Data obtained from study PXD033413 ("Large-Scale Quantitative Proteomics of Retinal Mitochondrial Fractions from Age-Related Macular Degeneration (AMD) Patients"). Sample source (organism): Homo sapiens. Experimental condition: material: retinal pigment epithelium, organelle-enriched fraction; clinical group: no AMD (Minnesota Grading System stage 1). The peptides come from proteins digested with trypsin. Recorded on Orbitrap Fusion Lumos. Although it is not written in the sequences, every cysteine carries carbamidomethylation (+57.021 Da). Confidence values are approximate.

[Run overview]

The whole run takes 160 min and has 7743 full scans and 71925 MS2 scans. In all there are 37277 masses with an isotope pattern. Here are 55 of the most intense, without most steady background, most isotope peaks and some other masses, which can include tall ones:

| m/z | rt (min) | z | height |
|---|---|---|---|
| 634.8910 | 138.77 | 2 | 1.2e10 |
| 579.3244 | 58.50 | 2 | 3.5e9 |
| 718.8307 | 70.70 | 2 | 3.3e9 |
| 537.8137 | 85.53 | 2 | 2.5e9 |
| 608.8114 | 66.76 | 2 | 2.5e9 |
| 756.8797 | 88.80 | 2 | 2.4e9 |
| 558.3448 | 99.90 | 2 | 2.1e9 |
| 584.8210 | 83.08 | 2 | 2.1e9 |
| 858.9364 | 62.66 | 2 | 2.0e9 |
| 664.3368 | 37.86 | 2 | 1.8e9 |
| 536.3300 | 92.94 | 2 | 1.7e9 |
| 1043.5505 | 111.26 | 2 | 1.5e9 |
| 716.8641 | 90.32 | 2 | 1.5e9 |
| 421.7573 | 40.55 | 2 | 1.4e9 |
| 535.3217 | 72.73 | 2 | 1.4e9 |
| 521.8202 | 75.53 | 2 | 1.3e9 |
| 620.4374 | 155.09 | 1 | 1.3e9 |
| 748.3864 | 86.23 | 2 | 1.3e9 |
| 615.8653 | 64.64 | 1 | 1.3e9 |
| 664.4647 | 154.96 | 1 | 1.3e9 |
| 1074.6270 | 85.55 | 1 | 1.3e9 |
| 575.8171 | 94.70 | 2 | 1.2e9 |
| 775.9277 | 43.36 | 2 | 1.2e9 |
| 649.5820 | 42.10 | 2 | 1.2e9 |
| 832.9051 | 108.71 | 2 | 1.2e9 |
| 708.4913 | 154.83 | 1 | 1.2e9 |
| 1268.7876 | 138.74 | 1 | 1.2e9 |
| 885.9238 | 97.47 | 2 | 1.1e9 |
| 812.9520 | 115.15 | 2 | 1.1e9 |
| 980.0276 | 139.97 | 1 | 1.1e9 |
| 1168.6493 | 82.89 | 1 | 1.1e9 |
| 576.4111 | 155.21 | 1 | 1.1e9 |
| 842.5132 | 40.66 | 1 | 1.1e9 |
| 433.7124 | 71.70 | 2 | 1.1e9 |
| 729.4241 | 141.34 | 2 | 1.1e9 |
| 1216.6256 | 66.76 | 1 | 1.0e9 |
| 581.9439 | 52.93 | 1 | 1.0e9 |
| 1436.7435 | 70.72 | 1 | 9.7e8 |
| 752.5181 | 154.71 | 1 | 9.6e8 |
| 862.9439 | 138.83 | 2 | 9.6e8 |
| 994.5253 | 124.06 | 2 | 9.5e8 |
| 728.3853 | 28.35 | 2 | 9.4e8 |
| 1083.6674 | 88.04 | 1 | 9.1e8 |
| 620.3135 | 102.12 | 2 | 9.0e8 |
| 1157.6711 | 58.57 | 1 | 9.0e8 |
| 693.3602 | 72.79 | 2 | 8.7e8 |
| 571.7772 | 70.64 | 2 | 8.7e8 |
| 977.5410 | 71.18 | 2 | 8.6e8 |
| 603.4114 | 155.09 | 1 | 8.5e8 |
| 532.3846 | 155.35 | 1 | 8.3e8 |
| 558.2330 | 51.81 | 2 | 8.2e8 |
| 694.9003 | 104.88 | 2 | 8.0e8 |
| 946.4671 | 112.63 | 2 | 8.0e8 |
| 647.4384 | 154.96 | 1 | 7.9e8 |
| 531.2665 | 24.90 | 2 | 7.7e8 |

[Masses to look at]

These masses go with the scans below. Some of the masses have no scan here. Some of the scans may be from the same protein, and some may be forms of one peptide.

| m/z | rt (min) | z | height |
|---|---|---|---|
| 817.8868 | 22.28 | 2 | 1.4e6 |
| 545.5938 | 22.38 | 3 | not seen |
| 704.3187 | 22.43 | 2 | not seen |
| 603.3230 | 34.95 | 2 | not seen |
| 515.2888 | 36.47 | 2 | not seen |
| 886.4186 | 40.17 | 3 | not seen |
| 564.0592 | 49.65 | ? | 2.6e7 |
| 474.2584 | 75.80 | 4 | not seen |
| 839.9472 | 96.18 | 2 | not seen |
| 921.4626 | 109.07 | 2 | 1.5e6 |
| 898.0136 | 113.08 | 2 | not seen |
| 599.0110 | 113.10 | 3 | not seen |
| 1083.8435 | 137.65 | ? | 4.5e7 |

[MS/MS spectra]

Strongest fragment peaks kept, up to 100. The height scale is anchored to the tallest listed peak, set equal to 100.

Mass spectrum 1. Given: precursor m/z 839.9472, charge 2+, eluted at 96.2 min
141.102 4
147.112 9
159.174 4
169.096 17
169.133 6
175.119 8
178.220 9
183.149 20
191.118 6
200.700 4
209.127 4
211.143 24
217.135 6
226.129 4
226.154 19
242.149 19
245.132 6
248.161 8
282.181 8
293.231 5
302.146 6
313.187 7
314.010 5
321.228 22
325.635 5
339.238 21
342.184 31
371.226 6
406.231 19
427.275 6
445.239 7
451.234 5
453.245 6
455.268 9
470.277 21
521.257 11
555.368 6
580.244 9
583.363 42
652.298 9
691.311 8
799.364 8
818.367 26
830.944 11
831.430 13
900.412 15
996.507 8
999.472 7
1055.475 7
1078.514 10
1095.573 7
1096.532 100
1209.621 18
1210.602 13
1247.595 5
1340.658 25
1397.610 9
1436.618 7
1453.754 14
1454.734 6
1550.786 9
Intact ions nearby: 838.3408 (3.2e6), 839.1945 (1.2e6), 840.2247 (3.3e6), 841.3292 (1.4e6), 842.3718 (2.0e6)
What each peak is: 147.11 (y1 +K), 248.16 (y2 +T), 406.23 (y4 +GT), 521.26 (y5 +D), 652.30 (y6 +M), 799.36 (y7 +F), 900.41 (y8 +T), 999.47 (y9 +V), 1096.53 (y10 +P), 1209.62 (y11 +L), 1340.66 (y12 +M), 1453.75 (y13 +I), 1550.79 (y14 +P), 226.15 (b2 +KP), 339.24 (b3 +I), 470.28 (b4 +M), 583.36 (b5 +L), 1078.51 (y10-18), 209.13 (b2-17), 321.23 (b3-18), 555.37 (a5), 830.94 (p-18^2), 831.43 (p-17^2), 183.15 (int. PI-28), 211.14 (int. PI), 217.14 (int. IM-28), 245.13 (int. IM), 342.18 (int. PIM), 455.27 (int. PIML), 691.31 (int. PVTFMD)
Rank 1: KPIMLPVTFMDGTTK
Est. probability: 0.99

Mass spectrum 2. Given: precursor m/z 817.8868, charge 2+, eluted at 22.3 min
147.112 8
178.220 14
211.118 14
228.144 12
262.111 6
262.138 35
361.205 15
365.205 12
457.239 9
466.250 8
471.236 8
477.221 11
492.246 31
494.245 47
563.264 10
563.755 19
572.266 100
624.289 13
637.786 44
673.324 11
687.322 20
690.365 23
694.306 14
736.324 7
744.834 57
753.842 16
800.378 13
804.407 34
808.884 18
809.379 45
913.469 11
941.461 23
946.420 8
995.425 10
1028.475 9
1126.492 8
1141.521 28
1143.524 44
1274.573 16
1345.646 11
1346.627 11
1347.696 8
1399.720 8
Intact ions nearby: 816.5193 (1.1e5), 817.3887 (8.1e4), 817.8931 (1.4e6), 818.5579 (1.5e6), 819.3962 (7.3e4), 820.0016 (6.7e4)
What each peak is: 147.11 (y1 +K), 262.14 (y2 +D), 361.21 (y3 +V), 492.25 (y4 +M), 694.31 (y6 +SD), 1141.52 (y10), 228.14 (b2 +AR), 365.21 (b3 +H), 494.25 (b4 +E), 690.37 (b6 +PV), 804.41 (b7 +N), 941.46 (b8 +H), 471.24 (b8^2), 1143.52 (b10 +SD), 572.27 (b10^2), 1274.57 (b11 +M), 637.79 (b11^2), 687.32 (b12^2 +V), 744.83 (b13^2 +D), 211.12 (b2-17), 477.22 (b4-17), 1126.49 (b10-17), 563.26 (b10-18^2), 563.76 (b10-17^2), 736.32 (b13-17^2), 466.25 (a4), 913.47 (a8), 808.88 (p-18^2), 809.38 (p-17^2)
Rank 1: ARHEPVNHSDMVDK
Est. probability: 0.99

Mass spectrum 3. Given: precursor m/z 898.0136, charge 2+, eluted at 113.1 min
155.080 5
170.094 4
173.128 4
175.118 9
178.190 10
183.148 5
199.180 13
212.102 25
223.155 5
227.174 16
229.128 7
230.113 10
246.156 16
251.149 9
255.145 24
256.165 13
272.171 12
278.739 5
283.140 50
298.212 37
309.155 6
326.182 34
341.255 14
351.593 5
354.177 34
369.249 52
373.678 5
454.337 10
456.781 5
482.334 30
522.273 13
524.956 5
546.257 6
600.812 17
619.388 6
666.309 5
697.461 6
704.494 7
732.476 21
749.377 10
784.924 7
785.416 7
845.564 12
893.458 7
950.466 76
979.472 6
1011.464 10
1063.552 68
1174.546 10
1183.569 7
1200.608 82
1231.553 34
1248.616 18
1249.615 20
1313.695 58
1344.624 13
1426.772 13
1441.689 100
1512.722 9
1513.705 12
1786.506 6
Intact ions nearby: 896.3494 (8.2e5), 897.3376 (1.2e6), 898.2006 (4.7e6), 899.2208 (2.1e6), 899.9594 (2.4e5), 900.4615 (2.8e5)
What each peak is: 175.12 (y1 +R), 246.16 (y2 +A), 666.31 (y5 +QYE), 893.46 (y7 +NL), 950.47 (y8 +G), 1063.55 (y9 +L), 1200.61 (y10 +H), 600.81 (y10^2), 1313.70 (y11 +L), 1426.77 (y12 +I), 784.92 (y14^2 +AA), 227.17 (b2 +LL), 298.21 (b3 +A), 369.25 (b4 +A), 482.33 (b5 +I), 732.48 (b7 +LH), 845.56 (b8 +L), 229.13 (y2-17), 1183.57 (y10-17), 199.18 (a2), 341.26 (a4), 454.34 (a5), 223.16 (int. LH-28), 251.15 (int. LH), 256.17 (int. LAA)
Rank 1: LLAAILHLGNLQYEAR
Est. probability: 0.99

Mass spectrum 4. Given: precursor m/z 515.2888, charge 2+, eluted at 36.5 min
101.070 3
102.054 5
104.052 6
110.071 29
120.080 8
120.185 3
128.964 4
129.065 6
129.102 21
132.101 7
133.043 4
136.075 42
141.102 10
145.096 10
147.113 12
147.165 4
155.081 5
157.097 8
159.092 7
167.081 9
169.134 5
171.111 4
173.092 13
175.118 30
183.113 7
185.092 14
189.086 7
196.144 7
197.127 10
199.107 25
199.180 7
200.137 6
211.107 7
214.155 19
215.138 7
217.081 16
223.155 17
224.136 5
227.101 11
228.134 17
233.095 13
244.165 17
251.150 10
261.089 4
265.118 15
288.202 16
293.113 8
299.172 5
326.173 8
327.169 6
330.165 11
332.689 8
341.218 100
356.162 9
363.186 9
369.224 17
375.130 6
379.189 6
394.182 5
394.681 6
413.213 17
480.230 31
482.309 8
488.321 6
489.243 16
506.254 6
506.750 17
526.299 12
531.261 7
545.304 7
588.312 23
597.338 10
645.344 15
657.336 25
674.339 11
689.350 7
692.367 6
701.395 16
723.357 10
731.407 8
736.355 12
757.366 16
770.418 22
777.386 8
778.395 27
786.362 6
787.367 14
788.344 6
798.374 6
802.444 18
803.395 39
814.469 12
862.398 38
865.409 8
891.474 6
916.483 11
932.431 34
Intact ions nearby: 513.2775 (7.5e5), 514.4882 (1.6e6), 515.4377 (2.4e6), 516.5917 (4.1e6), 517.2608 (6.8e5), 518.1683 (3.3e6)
What each peak is: 147.11 (y1 +K), 244.17 (y2 +P), 341.22 (y3 +P), 731.41 (y6 +NYI), 802.44 (y7 +A), 916.48 (y8 +N), 228.13 (b2 +LN), 299.17 (b3 +A), 413.21 (b4 +N), 129.10 (y1-18), 211.11 (b2-17), 200.14 (a2), 136.08 (Imm-Y)
Rank 1: LNANYIPPK
Est. probability: 0.99

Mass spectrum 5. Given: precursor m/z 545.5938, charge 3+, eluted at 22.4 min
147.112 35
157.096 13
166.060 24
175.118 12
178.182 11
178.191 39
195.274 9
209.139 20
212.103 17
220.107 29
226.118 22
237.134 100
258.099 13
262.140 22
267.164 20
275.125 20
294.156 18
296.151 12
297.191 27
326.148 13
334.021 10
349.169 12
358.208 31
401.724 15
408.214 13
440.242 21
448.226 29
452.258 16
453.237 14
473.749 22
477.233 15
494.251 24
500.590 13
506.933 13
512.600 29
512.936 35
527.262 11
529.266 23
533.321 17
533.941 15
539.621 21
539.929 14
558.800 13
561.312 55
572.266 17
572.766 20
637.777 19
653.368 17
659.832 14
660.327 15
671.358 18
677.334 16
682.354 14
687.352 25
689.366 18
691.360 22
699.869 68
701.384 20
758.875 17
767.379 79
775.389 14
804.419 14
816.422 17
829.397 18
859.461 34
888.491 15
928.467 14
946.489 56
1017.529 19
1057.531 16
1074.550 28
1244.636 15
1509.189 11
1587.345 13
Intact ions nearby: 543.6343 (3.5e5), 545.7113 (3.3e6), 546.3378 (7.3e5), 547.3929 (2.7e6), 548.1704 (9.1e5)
Same neutral mass as scan 2, in a different charge state and at about the same time. Recurring here: scan 2's b4, b7, b10^2, b11^2, y1 and y2.
What each peak is: 147.11 (y1 +K), 262.14 (y2 +D), 494.25 (b4), 296.15 (b5^2 +P), 804.42 (b7 +VN), 572.27 (b10^2 +HSD), 637.78 (b11^2 +M), 539.93 (p-17^3), 572.77 (b10^2 13C)
Rank 1: ARHEPVNHSDMVDK
Est. probability: 0.90

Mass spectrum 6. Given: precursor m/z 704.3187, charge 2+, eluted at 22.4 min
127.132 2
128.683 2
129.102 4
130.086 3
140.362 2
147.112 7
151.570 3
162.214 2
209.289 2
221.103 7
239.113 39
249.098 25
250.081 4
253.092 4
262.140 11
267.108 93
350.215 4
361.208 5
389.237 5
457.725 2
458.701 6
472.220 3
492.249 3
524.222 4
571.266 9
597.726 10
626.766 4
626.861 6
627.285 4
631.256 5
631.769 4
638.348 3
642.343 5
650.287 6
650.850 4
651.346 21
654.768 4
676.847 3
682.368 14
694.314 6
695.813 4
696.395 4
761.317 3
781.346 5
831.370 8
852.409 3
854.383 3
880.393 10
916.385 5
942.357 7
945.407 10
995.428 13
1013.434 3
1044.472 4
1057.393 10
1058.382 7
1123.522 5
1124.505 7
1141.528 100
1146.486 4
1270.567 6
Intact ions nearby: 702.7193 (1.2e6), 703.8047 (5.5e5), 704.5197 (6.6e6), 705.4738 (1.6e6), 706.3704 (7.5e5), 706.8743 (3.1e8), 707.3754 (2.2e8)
Compared with scan 2, the neutral mass is about 227.14 Da lighter. The peaks in common include that scan's y1, y2, y3, y4, y6 and y10. Shifted by that mass, divided by the ion's charge: that scan's b4 to 267.11 (b2 here), b10 to 916.39 (b8 here), b10^2 to 458.70 (b8^2 here), b11^2 to 524.22 (b9^2 here), b13^2 to 631.26 (b11^2 here).
What each peak is: 147.11 (y1 +K), 262.14 (y2 +D), 361.21 (y3 +V), 492.25 (y4 +M), 694.31 (y6 +SD), 831.37 (y7 +H), 945.41 (y8 +N), 1044.47 (y9 +V), 1141.53 (y10 +P), 571.27 (y10^2), 1270.57 (y11 +E), 267.11 (b2 +HE), 916.39 (b8), 458.70 (b8^2), 524.22 (b9^2 +M), 1146.49 (b10 +V), 631.26 (b11^2 +D), 129.10 (y1-18), 130.09 (y1-17), 1123.52 (y10-18), 1124.51 (y10-17), 627.29 (y11-17^2), 249.10 (b2-18), 239.11 (a2), 695.81 (p-17^2), 650.29 (int. PVNHSD)
Rank 1: HEPVNHSDMVDK
Est. probability: 0.99

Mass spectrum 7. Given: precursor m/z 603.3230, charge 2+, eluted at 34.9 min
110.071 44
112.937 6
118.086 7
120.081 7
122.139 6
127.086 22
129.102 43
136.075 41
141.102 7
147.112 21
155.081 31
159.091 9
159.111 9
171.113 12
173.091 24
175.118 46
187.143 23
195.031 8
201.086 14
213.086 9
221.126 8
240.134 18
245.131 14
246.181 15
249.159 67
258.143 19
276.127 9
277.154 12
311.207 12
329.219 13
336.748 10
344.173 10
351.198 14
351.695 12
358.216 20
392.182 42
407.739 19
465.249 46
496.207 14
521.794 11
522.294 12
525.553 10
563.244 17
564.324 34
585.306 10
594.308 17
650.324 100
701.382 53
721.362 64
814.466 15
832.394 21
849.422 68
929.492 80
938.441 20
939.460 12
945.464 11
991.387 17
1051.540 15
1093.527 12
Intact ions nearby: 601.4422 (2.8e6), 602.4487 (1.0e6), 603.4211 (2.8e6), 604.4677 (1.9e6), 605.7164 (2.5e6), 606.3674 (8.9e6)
What each peak is: 175.12 (y1 +R), 564.32 (y4 +FNK), 701.38 (y5 +H), 351.20 (y5^2), 814.47 (y6 +I), 407.74 (y6^2), 929.49 (y7 +D), 465.25 (y7^2), 521.79 (y8^2 +I), 277.15 (b2 +YI), 392.18 (b3 +D), 249.16 (a2), 110.07 (Imm-H), 120.08 (Imm-F), 136.08 (Imm-Y), 522.29 (y8^2 13C)
Rank 1: YIDIHFNKR
Est. probability: 0.99

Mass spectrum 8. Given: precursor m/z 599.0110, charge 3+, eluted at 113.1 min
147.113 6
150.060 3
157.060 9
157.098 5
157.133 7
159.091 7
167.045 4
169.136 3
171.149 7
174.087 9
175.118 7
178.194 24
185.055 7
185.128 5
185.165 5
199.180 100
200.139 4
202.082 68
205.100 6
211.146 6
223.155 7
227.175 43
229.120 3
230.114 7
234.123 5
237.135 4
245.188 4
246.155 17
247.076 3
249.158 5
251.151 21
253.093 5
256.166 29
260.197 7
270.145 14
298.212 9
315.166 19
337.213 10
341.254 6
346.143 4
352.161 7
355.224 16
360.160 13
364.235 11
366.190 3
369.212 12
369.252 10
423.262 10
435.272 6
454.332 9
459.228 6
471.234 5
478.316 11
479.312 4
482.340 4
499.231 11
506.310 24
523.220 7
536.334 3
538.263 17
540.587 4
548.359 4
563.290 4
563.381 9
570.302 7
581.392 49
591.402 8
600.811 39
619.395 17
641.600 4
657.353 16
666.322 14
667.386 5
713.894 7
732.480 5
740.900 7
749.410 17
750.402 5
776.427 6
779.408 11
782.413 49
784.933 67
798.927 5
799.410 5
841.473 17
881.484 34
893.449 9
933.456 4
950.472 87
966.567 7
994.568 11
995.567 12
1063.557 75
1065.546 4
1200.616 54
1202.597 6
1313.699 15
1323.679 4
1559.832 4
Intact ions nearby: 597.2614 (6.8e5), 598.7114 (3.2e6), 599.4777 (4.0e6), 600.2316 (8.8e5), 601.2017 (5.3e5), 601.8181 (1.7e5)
The same neutral mass as scan 3, in a different charge state and at about the same time. Shared peaks include that scan's y5, y7, y8, y9, y10, y10^2, y11 and y14^2.
What each peak is: 175.12 (y1 +R), 246.16 (y2 +A), 538.26 (y4 +YE), 666.32 (y5 +Q), 779.41 (y6 +L), 893.45 (y7 +N), 950.47 (y8 +G), 1063.56 (y9 +L), 1200.62 (y10 +H), 600.81 (y10^2), 1313.70 (y11 +L), 657.35 (y11^2), 713.89 (y12^2 +I), 749.41 (y13^2 +A), 784.93 (y14^2 +A), 841.47 (y15^2 +L), 227.18 (b2 +LL), 298.21 (b3 +A), 369.25 (b4 +A), 482.34 (b5 +I), 732.48 (b7 +LH), 740.90 (y13-17^2), 776.43 (y14-17^2), 199.18 (a2), 341.25 (a4), 157.13 (int. LA-28), 185.13 (int. LA), 223.16 (int. LH-28), 251.15 (int. LH), 256.17 (int. LAA), 364.24 (int. ILH), 435.27 (int. AILH)
Rank 1: LLAAILHLGNLQYEAR
Est. probability: 0.99
Probably co-isolated: SNIVDMLYLK/2 at m/z 598.32, with 147.11 (y1), 202.08 (b2), 260.20 (y2), 315.17 (b3), 423.26 (y3), 667.39 (y5), 782.41 (y6), 881.48 (y7), 994.57 (y8)

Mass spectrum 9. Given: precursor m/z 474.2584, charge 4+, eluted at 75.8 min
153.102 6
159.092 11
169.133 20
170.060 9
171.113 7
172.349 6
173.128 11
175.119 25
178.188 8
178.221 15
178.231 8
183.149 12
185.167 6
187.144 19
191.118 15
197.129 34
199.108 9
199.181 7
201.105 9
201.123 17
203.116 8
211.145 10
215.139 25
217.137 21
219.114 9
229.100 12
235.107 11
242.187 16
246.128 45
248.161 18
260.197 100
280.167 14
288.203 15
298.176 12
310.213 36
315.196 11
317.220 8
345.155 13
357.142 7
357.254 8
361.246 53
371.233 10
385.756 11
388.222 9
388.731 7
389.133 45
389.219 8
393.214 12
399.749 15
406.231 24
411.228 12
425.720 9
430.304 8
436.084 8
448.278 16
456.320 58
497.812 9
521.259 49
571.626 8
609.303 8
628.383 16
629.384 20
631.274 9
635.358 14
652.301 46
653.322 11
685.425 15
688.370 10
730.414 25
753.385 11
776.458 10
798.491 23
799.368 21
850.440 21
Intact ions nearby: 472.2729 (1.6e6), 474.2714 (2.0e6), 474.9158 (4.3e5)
Relative to scan 1, this peptide measures about 215.12 Da heavier. The peaks in common include scan 1's y2, y4, y5, y6 and y7. Moved by the same mass: that scan's b5 to 798.49 (b7 here).
What each peak is: 248.16 (y2 +TK), 406.23 (y4 +GT), 521.26 (y5 +D), 652.30 (y6 +M), 799.37 (y7 +F), 798.49 (b7), 399.75 (b7^2), 448.28 (b8^2 +P), 497.81 (b9^2 +V), 388.22 (y4-18), 199.11 (b2-17)
Rank 1: SKKPIMLPVTFMDGTTK
Est. probability: 0.99

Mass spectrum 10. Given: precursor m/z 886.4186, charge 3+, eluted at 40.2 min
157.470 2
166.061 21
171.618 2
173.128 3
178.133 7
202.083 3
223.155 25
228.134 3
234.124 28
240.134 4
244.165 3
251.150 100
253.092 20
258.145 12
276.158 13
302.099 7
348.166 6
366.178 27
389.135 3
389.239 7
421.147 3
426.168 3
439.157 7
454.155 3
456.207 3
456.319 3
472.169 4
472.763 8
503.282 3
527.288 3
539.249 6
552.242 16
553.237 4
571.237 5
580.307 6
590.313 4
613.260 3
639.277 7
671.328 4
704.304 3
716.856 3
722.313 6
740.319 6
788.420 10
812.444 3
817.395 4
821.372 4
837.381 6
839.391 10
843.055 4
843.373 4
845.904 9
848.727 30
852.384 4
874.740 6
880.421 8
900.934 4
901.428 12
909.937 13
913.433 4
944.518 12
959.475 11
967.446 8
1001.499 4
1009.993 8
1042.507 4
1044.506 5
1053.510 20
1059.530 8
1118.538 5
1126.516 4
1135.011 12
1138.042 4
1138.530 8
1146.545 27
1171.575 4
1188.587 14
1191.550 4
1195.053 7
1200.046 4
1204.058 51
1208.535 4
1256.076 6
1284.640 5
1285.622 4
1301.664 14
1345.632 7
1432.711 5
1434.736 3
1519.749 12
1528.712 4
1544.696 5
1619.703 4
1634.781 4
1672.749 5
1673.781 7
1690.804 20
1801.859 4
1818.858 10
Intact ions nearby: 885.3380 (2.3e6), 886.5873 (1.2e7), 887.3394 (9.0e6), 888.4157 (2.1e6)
What each peak is: 276.16 (y2 +EK), 389.24 (y3 +L), 503.28 (y4 +N), 590.31 (y5 +S), 788.42 (y7 +PT), 944.52 (y8 +R), 472.76 (y8^2), 1059.53 (y9 +D), 1188.59 (y10 +E), 1301.66 (y11 +L), 1432.71 (y12 +M), 716.86 (y12^2), 1519.75 (y13 +S), 817.40 (y14^2 +N), 1690.80 (y15 +G), 845.90 (y15^2), 1818.86 (y16 +Q), 909.94 (y16^2), 959.48 (y17^2 +V), 1009.99 (y18^2 +T), 1053.51 (y19^2 +S), 1146.55 (y21^2 +GE), 1204.06 (y22^2 +D), 848.73 (y23^3 +H), 251.15 (b2 +LH), 366.18 (b3 +D), 552.24 (b5 +GE), 639.28 (b6 +S), 740.32 (b7 +T), 839.39 (b8 +V), 967.45 (b9 +Q), 1135.01 (b21^2), 1191.55 (b22^2 +L), 1256.08 (b23^2 +E), 258.15 (y2-18), 1042.51 (y9-17), 1171.58 (y10-17), 1284.64 (y11-17), 1673.78 (y15-17), 1801.86 (y16-17), 900.93 (y16-18^2), 901.43 (y16-17^2), 1044.51 (y19-18^2), 1138.04 (y21-17^2), 1195.05 (y22-18^2), 348.17 (b3-18), 722.31 (b7-18), 821.37 (b8-18), 223.16 (a2), 880.42 (p-18^3), 202.08 (int. NS), 228.13 (int. VQ), 253.09 (int. HD), 302.10 (int. DGE), 439.16 (int. HDGE)
Rank 1: LHDGESTVQGNSMLEDRPTSNLEK
Est. probability: 0.99

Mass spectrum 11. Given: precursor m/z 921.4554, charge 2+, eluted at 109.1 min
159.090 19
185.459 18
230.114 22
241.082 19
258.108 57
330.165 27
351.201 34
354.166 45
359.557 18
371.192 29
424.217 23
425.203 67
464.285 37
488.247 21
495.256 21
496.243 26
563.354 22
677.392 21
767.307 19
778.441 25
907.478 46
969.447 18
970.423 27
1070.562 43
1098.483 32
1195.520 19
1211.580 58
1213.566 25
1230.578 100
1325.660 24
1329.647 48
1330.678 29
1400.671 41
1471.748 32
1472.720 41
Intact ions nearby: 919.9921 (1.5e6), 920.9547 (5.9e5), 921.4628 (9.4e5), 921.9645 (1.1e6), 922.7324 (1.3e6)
What each peak is: 351.20 (y3 +GFK), 464.29 (y4 +L), 563.35 (y5 +V), 677.39 (y6 +N), 778.44 (y7 +T), 907.48 (y8 +E), 1070.56 (y9 +Y), 1230.58 (y10 +C), 1329.65 (y11 +V), 1400.67 (y12 +A), 258.11 (b2 +QE), 371.19 (b3 +L), 1213.57 (y10-17), 241.08 (b2-17), 354.17 (b3-17), 424.22 (b4-18), 425.20 (b4-17), 495.26 (b5-18), 496.24 (b5-17), 230.11 (a2)
Rank 1: QELAAVCYETNVLGFK
Est. probability: 0.99

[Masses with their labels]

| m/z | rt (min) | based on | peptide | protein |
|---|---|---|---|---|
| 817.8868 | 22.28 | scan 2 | ARHEPVNHSDMVDK | MYO7A |
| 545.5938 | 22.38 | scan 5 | ARHEPVNHSDMVDK | MYO7A |
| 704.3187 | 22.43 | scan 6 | HEPVNHSDMVDK | MYO7A |
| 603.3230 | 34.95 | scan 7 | YIDIHFNKR | MYO7A |
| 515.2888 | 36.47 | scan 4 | LNANYIPPK | MYO7A |
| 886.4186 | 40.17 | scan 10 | LHDGESTVQGNSMLEDRPTSNLEK | MYO7A |
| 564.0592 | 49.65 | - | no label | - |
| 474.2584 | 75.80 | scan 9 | SKKPIMLPVTFMDGTTK | MYO7A |
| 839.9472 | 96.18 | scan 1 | KPIMLPVTFMDGTTK | MYO7A |
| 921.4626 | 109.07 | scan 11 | QELAAVCYETNVLGFK | TUB |
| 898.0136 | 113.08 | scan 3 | LLAAILHLGNLQYEAR | MYO7A |
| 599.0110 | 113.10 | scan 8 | LLAAILHLGNLQYEAR | MYO7A |
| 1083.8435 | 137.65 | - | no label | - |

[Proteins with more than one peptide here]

- Scans 1, 2, 3, 4, 5, 6, 7, 8, 9 and 10: 8 peptides of Unconventional myosin-VIIa (MYO7A, Q13402). These scans cover residues 216-224, 321-336, 534-542, 932-945, 1130-1153 and 1254-1270 of its 2215 residues.